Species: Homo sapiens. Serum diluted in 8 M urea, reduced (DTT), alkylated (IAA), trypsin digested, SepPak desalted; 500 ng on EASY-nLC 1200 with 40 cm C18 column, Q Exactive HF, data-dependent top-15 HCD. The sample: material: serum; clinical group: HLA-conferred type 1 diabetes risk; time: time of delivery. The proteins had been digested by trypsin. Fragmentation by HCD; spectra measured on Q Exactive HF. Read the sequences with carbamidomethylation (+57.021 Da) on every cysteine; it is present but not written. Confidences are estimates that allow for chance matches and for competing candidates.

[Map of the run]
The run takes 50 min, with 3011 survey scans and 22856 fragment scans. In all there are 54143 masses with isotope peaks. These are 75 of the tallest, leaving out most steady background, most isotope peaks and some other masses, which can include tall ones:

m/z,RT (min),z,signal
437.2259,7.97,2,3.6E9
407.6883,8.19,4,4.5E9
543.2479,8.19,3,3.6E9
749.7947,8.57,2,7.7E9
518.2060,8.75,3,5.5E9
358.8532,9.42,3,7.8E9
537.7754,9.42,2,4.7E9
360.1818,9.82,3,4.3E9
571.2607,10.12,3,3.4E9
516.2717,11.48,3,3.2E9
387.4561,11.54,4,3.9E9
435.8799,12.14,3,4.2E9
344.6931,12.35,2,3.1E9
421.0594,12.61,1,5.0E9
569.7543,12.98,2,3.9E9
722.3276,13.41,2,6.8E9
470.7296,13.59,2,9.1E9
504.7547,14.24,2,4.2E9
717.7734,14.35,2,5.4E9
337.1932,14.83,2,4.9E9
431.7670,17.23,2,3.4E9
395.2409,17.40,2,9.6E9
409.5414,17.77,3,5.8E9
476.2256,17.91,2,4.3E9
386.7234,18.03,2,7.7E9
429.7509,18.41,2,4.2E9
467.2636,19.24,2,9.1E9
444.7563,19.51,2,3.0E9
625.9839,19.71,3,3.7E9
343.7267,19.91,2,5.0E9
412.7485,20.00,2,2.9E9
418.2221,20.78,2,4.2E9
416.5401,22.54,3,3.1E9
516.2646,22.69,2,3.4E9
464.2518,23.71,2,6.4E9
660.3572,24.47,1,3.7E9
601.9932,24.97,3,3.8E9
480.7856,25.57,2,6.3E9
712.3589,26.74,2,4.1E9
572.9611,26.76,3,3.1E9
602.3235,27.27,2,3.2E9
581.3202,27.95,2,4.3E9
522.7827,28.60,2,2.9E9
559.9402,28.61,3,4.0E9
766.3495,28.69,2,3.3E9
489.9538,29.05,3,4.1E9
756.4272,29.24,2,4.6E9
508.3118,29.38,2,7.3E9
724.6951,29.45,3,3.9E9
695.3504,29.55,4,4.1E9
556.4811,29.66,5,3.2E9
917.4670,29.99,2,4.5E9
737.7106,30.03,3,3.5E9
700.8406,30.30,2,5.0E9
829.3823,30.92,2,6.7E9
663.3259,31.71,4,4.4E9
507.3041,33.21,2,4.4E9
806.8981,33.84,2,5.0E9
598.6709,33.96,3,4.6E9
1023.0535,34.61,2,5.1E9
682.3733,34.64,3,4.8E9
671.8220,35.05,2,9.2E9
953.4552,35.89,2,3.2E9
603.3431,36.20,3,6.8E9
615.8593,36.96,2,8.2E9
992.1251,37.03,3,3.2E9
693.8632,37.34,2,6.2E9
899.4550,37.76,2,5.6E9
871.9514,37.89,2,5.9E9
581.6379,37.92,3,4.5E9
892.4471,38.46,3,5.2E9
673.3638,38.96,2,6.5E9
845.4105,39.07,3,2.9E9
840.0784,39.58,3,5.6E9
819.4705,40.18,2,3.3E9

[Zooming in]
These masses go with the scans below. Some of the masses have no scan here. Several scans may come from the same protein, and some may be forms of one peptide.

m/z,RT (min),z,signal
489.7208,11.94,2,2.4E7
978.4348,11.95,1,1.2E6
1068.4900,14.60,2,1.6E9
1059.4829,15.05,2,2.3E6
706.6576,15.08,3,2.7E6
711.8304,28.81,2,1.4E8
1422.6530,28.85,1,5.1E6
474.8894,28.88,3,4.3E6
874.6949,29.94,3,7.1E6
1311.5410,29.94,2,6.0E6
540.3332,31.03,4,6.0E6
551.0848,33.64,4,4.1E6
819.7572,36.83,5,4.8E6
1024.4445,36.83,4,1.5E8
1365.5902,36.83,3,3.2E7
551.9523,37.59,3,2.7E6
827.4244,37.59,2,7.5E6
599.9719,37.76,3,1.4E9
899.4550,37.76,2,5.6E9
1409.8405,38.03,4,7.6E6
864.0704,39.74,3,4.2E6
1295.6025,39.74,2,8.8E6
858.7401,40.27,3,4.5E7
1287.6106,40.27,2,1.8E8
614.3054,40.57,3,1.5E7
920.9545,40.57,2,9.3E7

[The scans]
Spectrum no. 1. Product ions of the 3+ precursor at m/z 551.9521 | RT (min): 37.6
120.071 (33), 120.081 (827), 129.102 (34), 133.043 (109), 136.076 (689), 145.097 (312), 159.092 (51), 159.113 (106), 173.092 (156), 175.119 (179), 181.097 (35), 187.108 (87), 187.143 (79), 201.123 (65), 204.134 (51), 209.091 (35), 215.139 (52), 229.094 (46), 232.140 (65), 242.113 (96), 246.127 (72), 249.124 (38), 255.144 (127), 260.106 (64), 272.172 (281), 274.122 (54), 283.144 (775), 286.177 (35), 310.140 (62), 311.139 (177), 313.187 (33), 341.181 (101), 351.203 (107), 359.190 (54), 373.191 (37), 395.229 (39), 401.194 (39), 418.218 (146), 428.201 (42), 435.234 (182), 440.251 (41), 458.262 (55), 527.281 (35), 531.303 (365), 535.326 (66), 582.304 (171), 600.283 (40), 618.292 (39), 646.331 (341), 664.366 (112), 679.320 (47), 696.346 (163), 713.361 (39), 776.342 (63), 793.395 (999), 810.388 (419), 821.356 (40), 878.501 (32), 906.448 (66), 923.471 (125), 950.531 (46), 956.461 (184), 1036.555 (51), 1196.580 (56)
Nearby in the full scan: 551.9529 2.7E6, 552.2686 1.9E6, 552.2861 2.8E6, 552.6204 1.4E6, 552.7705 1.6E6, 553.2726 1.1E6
Best match: TASVVCLLNNFYPR (prob. 99%)
Fragment assignments: y1 (175.119); y2 (272.172); y3 (435.234); y4 (582.304); y5 (696.346); y6 (810.388); y7 (923.471); y8 (1036.555); y9 (1196.580); b2 (173.092); b4 (359.190); b5 (458.262); b6 (618.292); y2-17 (255.144); y4-17^2 (283.144); y5-17 (679.320); y7-17 (906.448); b3-18 (242.113); b4-18 (341.181); b5-18 (440.251); b6-18 (600.283); b7-18 (713.361); a2 (145.097); int(SV-28) (159.113); int(SV) (187.108); int(NN) (229.094); int(CL-28) (246.127); int(VC) (260.106); int(CL) (274.122); int(SVV) (286.177); int(FY) (311.139); int(VCL) (373.191); immonium F (120.081); immonium C(cam) (133.043); immonium Y (136.076)

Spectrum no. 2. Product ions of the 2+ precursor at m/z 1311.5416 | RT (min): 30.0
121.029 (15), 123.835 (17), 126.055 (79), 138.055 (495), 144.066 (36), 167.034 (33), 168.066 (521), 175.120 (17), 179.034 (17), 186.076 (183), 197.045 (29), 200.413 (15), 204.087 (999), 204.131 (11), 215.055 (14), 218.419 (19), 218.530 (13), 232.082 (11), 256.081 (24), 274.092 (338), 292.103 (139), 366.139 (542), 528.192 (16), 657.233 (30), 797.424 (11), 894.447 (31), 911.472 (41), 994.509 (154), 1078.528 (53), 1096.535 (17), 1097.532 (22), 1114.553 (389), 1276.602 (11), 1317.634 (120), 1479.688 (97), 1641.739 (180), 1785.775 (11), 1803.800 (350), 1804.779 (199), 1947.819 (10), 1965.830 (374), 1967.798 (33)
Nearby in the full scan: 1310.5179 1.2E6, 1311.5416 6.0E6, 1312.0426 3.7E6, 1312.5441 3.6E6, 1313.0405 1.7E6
Best match: N[Glycan:HexNAc3Hex5NeuAc1]GSLFAFR (prob. 90%)
Fragment assignments: y1 (175.120); y7 (797.424); HexNAc fragment (138.055); HexNAc fragment (144.066); HexNAc-2H2O (168.066); HexNAc-H2O (186.076); HexNAc (204.087); NeuAc-H2O (274.092); NeuAc (292.103); HexHexNAc (366.139); Hex2HexNAc (528.192); HexHexNAcNeuAc (657.233); Y0 (911.472); Y1 (1114.553); Y2 (1317.634); Y3 (1479.688); Y4 (1641.739); Y5 (1803.800)

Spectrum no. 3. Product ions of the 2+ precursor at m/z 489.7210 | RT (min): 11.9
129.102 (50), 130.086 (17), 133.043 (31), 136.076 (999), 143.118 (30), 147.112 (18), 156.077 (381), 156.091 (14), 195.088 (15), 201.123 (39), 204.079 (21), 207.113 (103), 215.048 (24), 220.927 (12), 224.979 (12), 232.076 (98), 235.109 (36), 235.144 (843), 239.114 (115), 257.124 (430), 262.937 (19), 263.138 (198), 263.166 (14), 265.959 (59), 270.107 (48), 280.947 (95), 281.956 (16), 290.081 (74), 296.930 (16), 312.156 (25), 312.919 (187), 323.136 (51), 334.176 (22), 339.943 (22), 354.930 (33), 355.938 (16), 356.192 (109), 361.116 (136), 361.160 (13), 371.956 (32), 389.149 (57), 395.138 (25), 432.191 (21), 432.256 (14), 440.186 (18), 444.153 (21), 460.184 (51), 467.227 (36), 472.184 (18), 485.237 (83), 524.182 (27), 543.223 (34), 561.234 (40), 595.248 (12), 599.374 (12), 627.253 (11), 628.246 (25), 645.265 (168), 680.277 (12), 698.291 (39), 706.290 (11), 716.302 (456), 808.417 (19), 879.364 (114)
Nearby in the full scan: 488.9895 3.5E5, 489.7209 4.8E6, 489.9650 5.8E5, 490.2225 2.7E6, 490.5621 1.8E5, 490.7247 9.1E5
Best match: VYACEVTH (prob. 99%)
Fragment assignments: y1 (156.077); y2 (257.124); y3 (356.192); y4 (485.237); y5 (645.265); y5^2 (323.136); y6 (716.302); y7 (879.364); y7^2 (440.186); b2 (263.138); b3 (334.176); y2-18 (239.114); y4-18 (467.227); y5-18 (627.253); y6-18 (698.291); a2 (235.144); int(VT) (201.123); int(AC-28) (204.079); int(YA-28) (207.113); int(AC) (232.076); int(YA) (235.109); int(CE) (290.081); int(ACE) (361.116); int(CEV) (389.149); int(YAC) (395.138); int(ACEV) (460.184); int(YACE) (524.182); immonium C(cam) (133.043); immonium Y (136.076)

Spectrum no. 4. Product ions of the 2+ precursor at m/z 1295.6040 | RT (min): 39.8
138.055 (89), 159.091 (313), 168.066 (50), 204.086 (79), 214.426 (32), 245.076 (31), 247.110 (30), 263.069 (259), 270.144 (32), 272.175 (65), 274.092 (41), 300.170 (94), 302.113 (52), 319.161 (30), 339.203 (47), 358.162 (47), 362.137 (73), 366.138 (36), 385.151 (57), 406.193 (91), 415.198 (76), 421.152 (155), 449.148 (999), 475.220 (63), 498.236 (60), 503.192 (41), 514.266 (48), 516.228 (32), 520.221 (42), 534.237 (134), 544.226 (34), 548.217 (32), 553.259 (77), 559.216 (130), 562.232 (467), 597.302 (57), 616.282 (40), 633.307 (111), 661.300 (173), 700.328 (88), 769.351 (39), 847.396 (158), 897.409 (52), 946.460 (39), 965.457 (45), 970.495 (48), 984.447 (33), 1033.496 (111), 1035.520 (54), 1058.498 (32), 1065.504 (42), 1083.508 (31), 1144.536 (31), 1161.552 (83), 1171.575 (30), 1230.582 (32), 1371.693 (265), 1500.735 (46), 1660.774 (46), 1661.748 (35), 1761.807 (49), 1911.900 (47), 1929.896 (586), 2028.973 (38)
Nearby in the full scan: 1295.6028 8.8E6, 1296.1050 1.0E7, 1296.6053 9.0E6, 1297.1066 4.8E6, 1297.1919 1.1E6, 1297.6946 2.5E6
Best match: M[Oxidation]DWLVPATCEPIQSVFFFSGDK (prob. 99%)
Fragment assignments: y3 (319.161); y4 (406.193); y5 (553.259); y6 (700.328); y7 (847.396); y8 (946.460); y9 (1033.496); y10 (1161.552); y12 (1371.693); y13 (1500.735); y14 (1660.774); y15 (1761.807); y17 (1929.896); y17^2 (965.457); y18 (2028.973); b2 (263.069); b3 (449.148); b4 (562.232); b5 (661.300); y10-17 (1144.536); y17-18 (1911.900); b3-64 (385.151); b4-64 (498.236); b4-18 (544.226); b5-64 (597.302); a3 (421.152); a4 (534.237); a5 (633.307); int(PAT) (270.144); int(WL-28) (272.175); int(WL) (300.170); int(DW) (302.113); int(PIQ) (339.203); int(DWL) (415.198); int(DWLV) (514.266); int(PATCE) (559.216); immonium W (159.091)

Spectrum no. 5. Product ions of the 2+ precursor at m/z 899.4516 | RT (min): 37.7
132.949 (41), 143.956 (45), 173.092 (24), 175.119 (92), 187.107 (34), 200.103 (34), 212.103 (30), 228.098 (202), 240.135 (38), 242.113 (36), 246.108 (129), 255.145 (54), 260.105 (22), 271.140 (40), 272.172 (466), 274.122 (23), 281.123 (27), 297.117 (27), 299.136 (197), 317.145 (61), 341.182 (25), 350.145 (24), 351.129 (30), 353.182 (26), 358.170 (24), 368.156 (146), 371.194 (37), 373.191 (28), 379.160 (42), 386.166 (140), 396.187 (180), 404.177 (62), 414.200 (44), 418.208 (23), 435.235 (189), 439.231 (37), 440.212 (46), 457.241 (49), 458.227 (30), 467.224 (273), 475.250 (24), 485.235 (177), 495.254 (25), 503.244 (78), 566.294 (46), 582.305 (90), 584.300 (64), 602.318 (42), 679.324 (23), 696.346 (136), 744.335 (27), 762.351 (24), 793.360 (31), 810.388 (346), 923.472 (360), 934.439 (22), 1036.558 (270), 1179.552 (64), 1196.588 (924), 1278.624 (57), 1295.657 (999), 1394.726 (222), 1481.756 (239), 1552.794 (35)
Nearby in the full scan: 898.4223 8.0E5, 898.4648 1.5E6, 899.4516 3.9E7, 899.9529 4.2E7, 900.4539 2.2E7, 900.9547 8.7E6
Relative to scan 1, this peptide measures about 144.05 Da heavier. Shared peaks include scan 1's y2, y3, y4, y5, y6, y7, y8 and y9. Shifted by that mass: that scan's b2 to 317.145 (b4 here), b4 to 503.244 (b6 here), b5 to 602.318 (b7 here), b6 to 762.351 (b8 here).
Best match: SGTASVVCLLNNFYPR (prob. 99%)
Fragment assignments: y1 (175.119); y2 (272.172); y3 (435.235); y4 (582.305); y5 (696.346); y6 (810.388); y7 (923.472); y8 (1036.558); y9 (1196.588); y10 (1295.657); y11 (1394.726); y12 (1481.756); y13 (1552.794); b3 (246.108); b4 (317.145); b5 (404.177); b6 (503.244); b7 (602.318); b8 (762.351); y2-17 (255.145); y3-17 (418.208); y5-17 (679.324); y6-17 (793.360); y9-17 (1179.552); y10-17 (1278.624); b3-18 (228.098); b4-18 (299.136); b5-18 (386.166); b6-18 (485.235); b7-18 (584.300); b8-18 (744.335); a6 (475.250); int(TA) (173.092); int(SV) (187.107); int(VC) (260.105); int(CL) (274.122); int(VCL) (373.191)

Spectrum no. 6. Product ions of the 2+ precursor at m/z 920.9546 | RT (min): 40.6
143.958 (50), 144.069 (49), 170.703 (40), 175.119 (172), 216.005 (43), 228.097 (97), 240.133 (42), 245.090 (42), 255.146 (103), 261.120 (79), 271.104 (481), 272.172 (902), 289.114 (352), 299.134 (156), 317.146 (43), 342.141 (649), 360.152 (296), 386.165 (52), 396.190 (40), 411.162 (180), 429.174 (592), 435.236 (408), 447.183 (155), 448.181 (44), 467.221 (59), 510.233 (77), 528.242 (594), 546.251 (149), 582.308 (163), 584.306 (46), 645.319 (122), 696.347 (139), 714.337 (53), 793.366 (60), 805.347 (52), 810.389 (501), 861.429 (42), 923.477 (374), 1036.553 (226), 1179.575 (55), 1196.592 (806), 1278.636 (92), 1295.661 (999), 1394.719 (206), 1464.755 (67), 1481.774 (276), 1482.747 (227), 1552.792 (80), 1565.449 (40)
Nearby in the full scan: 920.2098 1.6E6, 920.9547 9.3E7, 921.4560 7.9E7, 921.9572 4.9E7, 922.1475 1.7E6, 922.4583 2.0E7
Compared with scan 5, this peptide measures about 43.01 Da heavier. The peaks in common include that scan's y6, y7, y8, y9, y10, y11, y12 and y13. Shifted by that mass: that scan's b3 to 289.114, b4 to 360.152, b5 to 447.183, b6 to 546.251, b7 to 645.319.
Best match: [Carbamyl]-SGTASVVCLLNNFYPR (prob. 90%)
Fragment assignments: y1 (175.119); y2 (272.172); y3 (435.236); y4 (582.308); y5 (696.347); y6 (810.389); y7 (923.477); y8 (1036.553); y9 (1196.592); y10 (1295.661); y11 (1394.719); y12 (1481.774); y13 (1552.792); b3 (289.114); b4 (360.152); b5 (447.183); b6 (546.251); b7 (645.319); b8 (805.347); y2-17 (255.146); y6-17 (793.366); y9-17 (1179.575); y10-17 (1278.636); b3-18 (271.104); b4-18 (342.141); b5-18 (429.174); b6-18 (528.242); a3 (261.120); int(GTAS) (317.146)

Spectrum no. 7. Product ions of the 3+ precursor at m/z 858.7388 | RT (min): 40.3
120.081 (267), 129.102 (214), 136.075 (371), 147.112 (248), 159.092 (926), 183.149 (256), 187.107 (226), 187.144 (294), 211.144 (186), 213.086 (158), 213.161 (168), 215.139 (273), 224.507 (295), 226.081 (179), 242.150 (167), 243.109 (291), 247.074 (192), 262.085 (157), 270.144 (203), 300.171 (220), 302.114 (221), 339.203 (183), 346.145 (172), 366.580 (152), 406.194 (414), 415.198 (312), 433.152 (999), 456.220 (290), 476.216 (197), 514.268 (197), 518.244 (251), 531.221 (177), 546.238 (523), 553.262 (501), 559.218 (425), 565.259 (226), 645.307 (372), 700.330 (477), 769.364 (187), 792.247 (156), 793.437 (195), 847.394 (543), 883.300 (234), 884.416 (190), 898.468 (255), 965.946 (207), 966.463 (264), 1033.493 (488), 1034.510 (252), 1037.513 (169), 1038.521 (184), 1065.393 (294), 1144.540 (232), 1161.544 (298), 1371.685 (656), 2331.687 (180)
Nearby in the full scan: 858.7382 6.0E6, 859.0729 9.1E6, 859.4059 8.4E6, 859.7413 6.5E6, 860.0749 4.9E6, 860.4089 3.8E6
Against scan 4, this peptide measures about 16.00 Da lighter. The peaks in common include scan 4's y4, y5, y6, y7, y9, y10 and y12. Shifted by that mass: scan 4's b2 to 247.074, b3 to 433.152, b4 to 546.238, b5 to 645.307.
Best match: MDWLVPATCEPIQSVFFFSGDK (prob. 99%)
Fragment assignments: y1 (147.112); y4 (406.194); y5 (553.262); y6 (700.330); y7 (847.394); y9 (1033.493); y10 (1161.544); y12 (1371.685); b2 (247.074); b3 (433.152); b4 (546.238); b5 (645.307); y1-18 (129.102); y7-18^2 (415.198); y10-17 (1144.540); a4 (518.244); int(PI-28) (183.149); int(SV) (187.107); int(PI) (211.144); int(LV) (213.161); int(IQ) (242.150); int(TC) (262.085); int(PAT) (270.144); int(WL) (300.171); int(DW) (302.114); int(PIQ) (339.203); int(DWLV) (514.268); int(PATCE) (559.218); immonium F (120.081); immonium W (159.092)

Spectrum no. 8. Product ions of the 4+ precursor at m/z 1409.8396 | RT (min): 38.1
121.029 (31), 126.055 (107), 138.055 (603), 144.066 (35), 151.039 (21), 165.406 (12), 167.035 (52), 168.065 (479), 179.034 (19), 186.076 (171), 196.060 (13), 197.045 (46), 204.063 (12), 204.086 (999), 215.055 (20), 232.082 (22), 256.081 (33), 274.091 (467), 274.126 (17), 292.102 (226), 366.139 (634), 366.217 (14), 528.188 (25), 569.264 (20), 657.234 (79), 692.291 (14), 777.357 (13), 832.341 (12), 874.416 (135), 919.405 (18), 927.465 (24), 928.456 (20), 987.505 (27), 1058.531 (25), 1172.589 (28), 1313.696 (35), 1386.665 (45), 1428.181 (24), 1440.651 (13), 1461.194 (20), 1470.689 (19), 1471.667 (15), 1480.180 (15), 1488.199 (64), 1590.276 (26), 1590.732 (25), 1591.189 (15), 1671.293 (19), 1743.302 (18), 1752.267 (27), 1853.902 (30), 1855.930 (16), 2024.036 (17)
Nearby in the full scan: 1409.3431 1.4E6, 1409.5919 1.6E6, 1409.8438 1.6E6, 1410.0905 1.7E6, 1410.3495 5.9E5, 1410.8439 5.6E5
Best match: NISDGFDGIPDNVDAALALPAHSYSGR with an N-glycan of about 2864 Da, composition not settled (prob. 90%)
Fragment assignments: y5 (569.264); y7 (777.357); y8 (874.416); y9 (987.505); y10 (1058.531); y13 (1313.696); y18 (1853.902); y18^2 (927.465); y20 (2024.036); b9 (919.405); HexNAc fragment (138.055); HexNAc fragment (144.066); HexNAc-2H2O (168.065); HexNAc-H2O (186.076); HexNAc (204.086); HexHexNAc (366.139); Hex2HexNAc (528.188); Y0^2 (1386.665); Y1^2 (1488.199)

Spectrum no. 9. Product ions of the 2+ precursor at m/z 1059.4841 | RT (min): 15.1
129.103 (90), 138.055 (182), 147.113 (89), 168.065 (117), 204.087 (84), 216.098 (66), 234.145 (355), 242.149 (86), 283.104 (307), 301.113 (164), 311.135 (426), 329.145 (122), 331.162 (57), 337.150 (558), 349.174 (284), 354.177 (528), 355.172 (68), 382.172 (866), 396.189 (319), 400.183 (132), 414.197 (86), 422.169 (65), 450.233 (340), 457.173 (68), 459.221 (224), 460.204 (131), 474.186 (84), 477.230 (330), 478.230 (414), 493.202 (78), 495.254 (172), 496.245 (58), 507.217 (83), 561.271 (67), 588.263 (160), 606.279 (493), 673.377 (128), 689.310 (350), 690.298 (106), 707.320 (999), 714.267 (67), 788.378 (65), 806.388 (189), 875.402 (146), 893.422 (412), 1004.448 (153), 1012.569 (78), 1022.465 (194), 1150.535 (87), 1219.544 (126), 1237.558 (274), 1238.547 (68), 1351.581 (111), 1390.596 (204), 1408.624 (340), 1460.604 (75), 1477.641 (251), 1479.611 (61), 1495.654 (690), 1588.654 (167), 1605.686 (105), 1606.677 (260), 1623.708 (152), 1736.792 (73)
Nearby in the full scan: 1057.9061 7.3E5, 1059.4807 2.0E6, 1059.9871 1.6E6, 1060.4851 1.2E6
Best match: VD[Dehydrated]NALQSGNSQESVTEQDSK (prob. 85%); alternatively anything else (prob. 15%)
Fragment assignments: y1 (147.113); y2 (234.145); y3 (349.174); y4 (477.230); y5 (606.279); y6 (707.320); y7 (806.388); y8 (893.422); y9 (1022.465); y11 (1237.558); y13 (1408.624); y14 (1495.654); y15 (1623.708); y16 (1736.792); b3 (311.135); b4 (382.172); b5 (495.254); y1-18 (129.103); y3-18 (331.162); y4-18 (459.221); y4-17 (460.204); y5-18 (588.263); y6-18 (689.310); y6-17 (690.298); y7-18 (788.378); y8-18 (875.402); y9-18 (1004.448); y11-18 (1219.544); y13-18 (1390.596); y14-18 (1477.641); y15-18 (1605.686); y15-17 (1606.677); b5-17 (478.230); a4 (354.177); int(QS) (216.098); int(LQ) (242.149); int(D[Dehydrated]NA) (283.104); int(D[Dehydrated]NAL) (396.189); int(TEQD) (474.186)

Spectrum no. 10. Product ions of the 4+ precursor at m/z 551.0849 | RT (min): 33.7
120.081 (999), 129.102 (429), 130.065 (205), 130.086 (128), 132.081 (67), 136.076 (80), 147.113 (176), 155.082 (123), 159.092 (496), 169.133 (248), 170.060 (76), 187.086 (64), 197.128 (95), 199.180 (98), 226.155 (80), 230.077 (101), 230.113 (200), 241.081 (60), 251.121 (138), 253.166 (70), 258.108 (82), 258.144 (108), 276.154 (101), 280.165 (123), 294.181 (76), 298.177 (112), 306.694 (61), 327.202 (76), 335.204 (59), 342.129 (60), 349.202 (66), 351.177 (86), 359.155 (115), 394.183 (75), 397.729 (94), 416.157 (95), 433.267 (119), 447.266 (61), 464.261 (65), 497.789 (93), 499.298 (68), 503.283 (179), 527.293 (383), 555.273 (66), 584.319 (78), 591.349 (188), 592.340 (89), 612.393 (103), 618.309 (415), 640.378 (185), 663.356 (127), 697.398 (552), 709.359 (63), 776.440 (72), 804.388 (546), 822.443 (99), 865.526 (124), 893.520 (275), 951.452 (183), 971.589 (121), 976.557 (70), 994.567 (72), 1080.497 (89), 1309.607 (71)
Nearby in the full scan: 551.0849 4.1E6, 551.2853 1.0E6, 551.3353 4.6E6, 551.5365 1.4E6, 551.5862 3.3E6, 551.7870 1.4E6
Best match: [Carbamyl]-GLHLQALKPTKPGLLPSLFK (prob. 35%); alternatively anything else (prob. 65%)
Fragment assignments: y1 (147.113); y2 (294.181); y5 (591.349); y9 (971.589); y12^3 (433.267); b3 (351.177); b4 (464.261); b6 (663.356); b7 (776.440); y1-18 (129.102); y1-17 (130.086); int(LPS-18) (280.165); int(LPS) (298.177); int(KPT) (327.202); immonium F (120.081)

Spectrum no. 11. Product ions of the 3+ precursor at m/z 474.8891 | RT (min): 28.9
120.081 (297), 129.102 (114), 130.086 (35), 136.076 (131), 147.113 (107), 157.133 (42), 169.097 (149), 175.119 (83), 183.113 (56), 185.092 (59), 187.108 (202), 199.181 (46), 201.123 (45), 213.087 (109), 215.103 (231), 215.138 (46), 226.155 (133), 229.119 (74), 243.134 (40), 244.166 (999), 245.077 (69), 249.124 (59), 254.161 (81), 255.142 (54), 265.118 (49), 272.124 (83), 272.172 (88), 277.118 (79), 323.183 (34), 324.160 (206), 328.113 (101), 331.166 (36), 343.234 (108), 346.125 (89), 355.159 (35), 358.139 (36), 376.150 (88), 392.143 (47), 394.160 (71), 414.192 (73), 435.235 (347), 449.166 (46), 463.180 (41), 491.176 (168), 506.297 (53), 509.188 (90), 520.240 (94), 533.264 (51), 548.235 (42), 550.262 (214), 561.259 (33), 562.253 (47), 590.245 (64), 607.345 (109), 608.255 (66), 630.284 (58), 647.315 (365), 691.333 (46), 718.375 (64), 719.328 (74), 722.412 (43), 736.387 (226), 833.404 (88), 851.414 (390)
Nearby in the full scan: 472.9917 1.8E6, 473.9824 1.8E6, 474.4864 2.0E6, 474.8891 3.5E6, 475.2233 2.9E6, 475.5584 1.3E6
Best match: FEDGVLDPDYPR (prob. 99%)
Fragment assignments: y1 (175.119); y2 (272.172); y3 (435.235); y4 (550.262); y5 (647.315); y5^2 (324.160); b2 (277.118); b3 (392.143); b4 (449.166); b5 (548.235); y2-18 (254.161); y2-17 (255.142); y5-17 (630.284); a2 (249.124); a5 (520.240); int(DGV) (272.124); int(DPD) (328.113); int(PDY) (376.150); int(DPDY) (491.176); immonium F (120.081); immonium Y (136.076)

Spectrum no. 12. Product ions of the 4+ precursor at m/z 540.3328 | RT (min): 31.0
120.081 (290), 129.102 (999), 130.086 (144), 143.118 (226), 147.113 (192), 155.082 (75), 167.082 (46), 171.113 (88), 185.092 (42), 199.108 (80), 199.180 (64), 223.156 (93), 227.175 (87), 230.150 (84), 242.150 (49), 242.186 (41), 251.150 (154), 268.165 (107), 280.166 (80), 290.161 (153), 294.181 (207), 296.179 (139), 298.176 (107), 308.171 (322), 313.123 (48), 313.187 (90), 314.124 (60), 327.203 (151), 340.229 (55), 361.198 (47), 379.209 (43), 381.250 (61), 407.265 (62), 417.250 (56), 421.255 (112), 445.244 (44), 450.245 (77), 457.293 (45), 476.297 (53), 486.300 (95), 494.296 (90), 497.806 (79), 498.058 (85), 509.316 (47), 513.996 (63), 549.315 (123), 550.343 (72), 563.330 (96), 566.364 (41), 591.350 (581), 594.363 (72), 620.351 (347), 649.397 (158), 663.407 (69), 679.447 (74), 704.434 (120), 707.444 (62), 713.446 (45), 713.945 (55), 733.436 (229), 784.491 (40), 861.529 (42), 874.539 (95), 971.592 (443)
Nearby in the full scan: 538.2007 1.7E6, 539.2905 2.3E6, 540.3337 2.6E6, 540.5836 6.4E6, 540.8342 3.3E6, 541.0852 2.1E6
Best match: GLHLQALKPTKPGLLPSLFK (prob. 99%)
Fragment assignments: y1 (147.113); y2 (294.181); y3 (407.265); y4 (494.296); y5 (591.350); y5^2 (296.179); y6 (704.434); y8 (874.539); y9 (971.592); y9^2 (486.300); y10^2 (550.343); y12^2 (649.397); y13^2 (713.446); y18^3 (663.407); y18^4 (497.806); b2 (171.113); b3 (308.171); b4 (421.255); b5 (549.315); b6 (620.351); b7 (733.436); b8 (861.529); b11^2 (594.363); b15^2 (784.491); y1-18 (129.102); y1-17 (130.086); b3-18 (290.161); a2 (143.118); int(PG) (155.082); int(PS-18) (167.082); int(PS) (185.092); int(PT) (199.108); int(LL-28) (199.180); int(LH-28) (223.156); int(LL) (227.175); int(TK) (230.150); int(LQ) (242.150); int(LK) (242.186); int(LH) (251.150); int(PGL) (268.165); int(LPS-18) (280.166); int(LPS) (298.176); int(LQA) (313.187); int(KPT) (327.203); int(HLQ) (379.209); int(PGLL) (381.250); int(PSLF) (445.244); int(HLQA) (450.245); immonium F (120.081); y18^4+i (498.058); y13^2+i (713.945)

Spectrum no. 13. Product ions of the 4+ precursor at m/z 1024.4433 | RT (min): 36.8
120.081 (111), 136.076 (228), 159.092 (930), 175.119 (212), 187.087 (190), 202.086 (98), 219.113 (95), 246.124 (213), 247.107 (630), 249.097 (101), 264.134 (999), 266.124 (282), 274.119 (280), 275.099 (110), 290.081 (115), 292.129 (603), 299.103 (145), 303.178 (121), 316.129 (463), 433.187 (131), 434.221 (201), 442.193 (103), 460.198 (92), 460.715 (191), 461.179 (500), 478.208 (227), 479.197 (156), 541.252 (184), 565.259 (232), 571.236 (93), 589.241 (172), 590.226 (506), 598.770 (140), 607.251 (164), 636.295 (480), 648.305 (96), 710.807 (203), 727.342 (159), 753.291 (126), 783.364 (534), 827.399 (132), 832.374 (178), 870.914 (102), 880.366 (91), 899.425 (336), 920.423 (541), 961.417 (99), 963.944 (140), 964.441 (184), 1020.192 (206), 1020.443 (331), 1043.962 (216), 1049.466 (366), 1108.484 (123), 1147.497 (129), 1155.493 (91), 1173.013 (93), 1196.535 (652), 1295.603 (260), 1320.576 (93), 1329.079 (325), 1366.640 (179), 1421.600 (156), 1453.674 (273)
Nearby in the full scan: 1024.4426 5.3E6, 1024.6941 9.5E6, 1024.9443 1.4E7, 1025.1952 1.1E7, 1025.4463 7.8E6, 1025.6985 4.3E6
Best match: QYWEYQFQHQPSQEECEGSSLSAVFEHFAMMQR (prob. 99%)
Fragment assignments: y1 (175.119); y2 (303.178); y3 (434.221); y4 (565.259); y5 (636.295); y6 (783.364); y7 (920.423); y7^2 (460.715); y8 (1049.466); y9 (1196.535); y9^2 (598.770); y10 (1295.603); y10^2 (648.305); y11 (1366.640); y12 (1453.674); y12^2 (727.342); y14^2 (827.399); y15^2 (870.914); y16^2 (899.425); y17^2 (963.944); y18^2 (1043.962); y19^2 (1108.484); y20^2 (1173.013); y23^2 (1329.079); b2 (292.129); b3 (478.208); b4 (607.251); b2-18 (274.119); b3-18 (460.198); b3-17 (461.179); b4-18 (589.241); b4-17 (590.226); b5-17 (753.291); b6-18 (880.366); b8-18 (1155.493); b10-17 (1421.600); b10-18^2 (710.807); a2 (264.134); p-17^4 (1020.192); int(FA) (219.113); int(QH) (266.124); int(EC) (290.081); int(WE) (316.129); int(PSQE) (442.193); int(QFQH) (541.252); int(PSQEE) (571.236); immonium F (120.081); immonium Y (136.076); immonium W (159.092); y17^2+i (964.441); p-17^4+i (1020.443)

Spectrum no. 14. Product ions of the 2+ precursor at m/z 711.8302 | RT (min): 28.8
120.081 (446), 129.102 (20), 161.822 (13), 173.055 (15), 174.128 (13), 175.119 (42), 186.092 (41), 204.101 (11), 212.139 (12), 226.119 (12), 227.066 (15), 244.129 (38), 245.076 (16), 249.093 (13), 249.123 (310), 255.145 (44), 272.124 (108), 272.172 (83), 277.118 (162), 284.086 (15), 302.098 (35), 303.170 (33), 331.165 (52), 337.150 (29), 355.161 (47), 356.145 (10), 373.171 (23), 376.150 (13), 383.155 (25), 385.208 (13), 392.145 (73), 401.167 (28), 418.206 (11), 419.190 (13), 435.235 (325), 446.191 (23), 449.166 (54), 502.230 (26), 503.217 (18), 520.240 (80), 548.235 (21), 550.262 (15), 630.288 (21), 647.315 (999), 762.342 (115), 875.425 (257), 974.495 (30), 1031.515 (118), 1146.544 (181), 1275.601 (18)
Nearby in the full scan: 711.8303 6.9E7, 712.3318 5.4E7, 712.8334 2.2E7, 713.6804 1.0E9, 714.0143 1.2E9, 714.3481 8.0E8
Same neutral mass as scan 11, at another charge and at about the same time. The peaks in common include that scan's b3, b4, b5, y1, y2, y3, y4 and y5.
Best match: FEDGVLDPDYPR (prob. 99%)
Fragment assignments: y1 (175.119); y2 (272.172); y3 (435.235); y4 (550.262); y5 (647.315); y6 (762.342); y7 (875.425); y8 (974.495); y9 (1031.515); y10 (1146.544); b2 (277.118); b3 (392.145); b4 (449.166); b5 (548.235); y2-17 (255.145); y3-17 (418.206); y5-17 (630.288); a2 (249.123); a5 (520.240); int(DG) (173.055); int(ED-18) (227.066); int(ED) (245.076); int(DGV) (272.124); int(EDG-18) (284.086); int(EDG) (302.098); int(PDY) (376.150); int(DGVL) (385.208); int(EDGV) (401.167); immonium F (120.081)

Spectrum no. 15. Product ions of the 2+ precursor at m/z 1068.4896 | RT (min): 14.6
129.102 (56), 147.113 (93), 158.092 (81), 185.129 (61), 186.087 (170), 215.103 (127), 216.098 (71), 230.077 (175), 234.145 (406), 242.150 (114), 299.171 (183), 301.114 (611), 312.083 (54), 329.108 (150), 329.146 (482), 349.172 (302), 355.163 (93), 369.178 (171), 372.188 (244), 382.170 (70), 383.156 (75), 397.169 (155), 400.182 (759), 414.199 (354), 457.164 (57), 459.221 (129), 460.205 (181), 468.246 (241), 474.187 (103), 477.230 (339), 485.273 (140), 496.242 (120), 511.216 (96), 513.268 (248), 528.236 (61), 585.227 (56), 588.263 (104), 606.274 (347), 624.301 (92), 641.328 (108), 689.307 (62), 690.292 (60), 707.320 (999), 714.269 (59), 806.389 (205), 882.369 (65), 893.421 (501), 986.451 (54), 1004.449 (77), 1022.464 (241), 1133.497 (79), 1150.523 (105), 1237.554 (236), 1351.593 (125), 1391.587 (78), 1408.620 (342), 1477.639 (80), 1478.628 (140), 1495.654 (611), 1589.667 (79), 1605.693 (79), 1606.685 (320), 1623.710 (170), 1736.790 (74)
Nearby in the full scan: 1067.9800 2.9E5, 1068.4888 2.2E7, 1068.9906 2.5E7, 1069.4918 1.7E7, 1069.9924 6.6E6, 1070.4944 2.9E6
Compared with scan 9, this peptide measures about 18.01 Da heavier. Recurring here: that scan's y7, y8, y9, y11, y13, y14, y15 and y16. Shifted by that mass: that scan's b3 to 329.146, b4 to 400.182, b5 to 513.268.
Best match: VDNALQSGNSQESVTEQDSK (prob. 99%)
Fragment assignments: y1 (147.113); y2 (234.145); y3 (349.172); y4 (477.230); y5 (606.274); y6 (707.320); y7 (806.389); y8 (893.421); y9 (1022.464); y10 (1150.523); y11 (1237.554); y12 (1351.593); y13 (1408.620); y14 (1495.654); y15 (1623.710); y16 (1736.790); b2 (215.103); b3 (329.146); b4 (400.182); b5 (513.268); b6 (641.328); b10 (986.451); y1-18 (129.102); y4-18 (459.221); y4-17 (460.205); y5-18 (588.263); y6-18 (689.307); y6-17 (690.292); y9-18 (1004.449); y10-17 (1133.497); y13-17 (1391.587); y14-18 (1477.639); y14-17 (1478.628); y15-18 (1605.693); y15-17 (1606.685); b4-18 (382.170); b4-17 (383.156); b5-17 (496.242); b6-17 (624.301); a4 (372.188); a5 (485.273); int(NA-28) (158.092); int(AL) (185.129); int(NA) (186.087); int(QS) (216.098); int(DN) (230.077); int(LQ) (242.150); int(NAL) (299.171); int(DNA) (301.114); int(DNAL) (414.199); int(TEQD) (474.187)

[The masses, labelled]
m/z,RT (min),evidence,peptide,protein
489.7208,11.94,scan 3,VYACEVTH,Immunoglobulin kappa light chain (P0DOX7) (or a close relative)
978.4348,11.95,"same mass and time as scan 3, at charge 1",VYACEVTH,Immunoglobulin kappa light chain (P0DOX7) (or a close relative)
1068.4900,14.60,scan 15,VDNALQSGNSQESVTEQDSK,Immunoglobulin kappa light chain (P0DOX7) (or a close relative)
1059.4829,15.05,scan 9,VD[Dehydrated]NALQSGNSQESVTEQDSK,Immunoglobulin kappa light chain (P0DOX7) (or a close relative)
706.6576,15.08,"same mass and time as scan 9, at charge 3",VD[Dehydrated]NALQSGNSQESVTEQDSK,Immunoglobulin kappa light chain (P0DOX7) (or a close relative)
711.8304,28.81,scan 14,FEDGVLDPDYPR,VTN
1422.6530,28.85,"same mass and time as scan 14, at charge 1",FEDGVLDPDYPR,VTN
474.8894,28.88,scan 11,FEDGVLDPDYPR,VTN
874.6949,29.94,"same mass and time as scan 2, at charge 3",N[Glycan:HexNAc3Hex5NeuAc1]GSLFAFR,VTN
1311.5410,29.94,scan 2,N[Glycan:HexNAc3Hex5NeuAc1]GSLFAFR,VTN
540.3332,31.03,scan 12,GLHLQALKPTKPGLLPSLFK,SERPINA10
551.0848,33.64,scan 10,[Carbamyl]-GLHLQALKPTKPGLLPSLFK (only a guess),"SERPINA10, if the peptide is right"
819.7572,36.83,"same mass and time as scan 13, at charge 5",QYWEYQFQHQPSQEECEGSSLSAVFEHFAMMQR,VTN
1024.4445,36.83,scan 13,QYWEYQFQHQPSQEECEGSSLSAVFEHFAMMQR,VTN
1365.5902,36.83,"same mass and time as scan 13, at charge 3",QYWEYQFQHQPSQEECEGSSLSAVFEHFAMMQR,VTN
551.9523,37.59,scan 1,TASVVCLLNNFYPR,Immunoglobulin kappa light chain (P0DOX7) (or a close relative)
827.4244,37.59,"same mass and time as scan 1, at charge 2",TASVVCLLNNFYPR,Immunoglobulin kappa light chain (P0DOX7) (or a close relative)
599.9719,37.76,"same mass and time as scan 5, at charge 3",SGTASVVCLLNNFYPR,Immunoglobulin kappa light chain (P0DOX7) (or a close relative)
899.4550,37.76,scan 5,SGTASVVCLLNNFYPR,Immunoglobulin kappa light chain (P0DOX7) (or a close relative)
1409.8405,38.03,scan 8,NISDGFDGIPDNVDAALALPAHSYSGR carrying about 2864 Da of N-glycan of unsettled composition,VTN
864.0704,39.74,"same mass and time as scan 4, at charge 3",M[Oxidation]DWLVPATCEPIQSVFFFSGDK,VTN
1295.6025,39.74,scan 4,M[Oxidation]DWLVPATCEPIQSVFFFSGDK,VTN
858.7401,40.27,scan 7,MDWLVPATCEPIQSVFFFSGDK,VTN
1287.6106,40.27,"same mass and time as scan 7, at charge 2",MDWLVPATCEPIQSVFFFSGDK,VTN
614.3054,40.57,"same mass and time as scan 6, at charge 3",[Carbamyl]-SGTASVVCLLNNFYPR,Immunoglobulin kappa light chain (P0DOX7) (or a close relative)
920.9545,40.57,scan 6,[Carbamyl]-SGTASVVCLLNNFYPR,Immunoglobulin kappa light chain (P0DOX7) (or a close relative)

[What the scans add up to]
- Scans 1, 3, 5, 6, 9 and 15: 4 peptides of Immunoglobulin kappa light chain (P0DOX7). These scans cover residues 127-142, 150-169 and 191-198 of its 214 residues. Each could also come from a close relative.
- Scans 2, 4, 7, 8, 11, 13 and 14: 5 peptides of Vitronectin (VTN, P04004). These scans cover residues 169-176, 230-268, 278-310 and 422-443 of its 478 residues.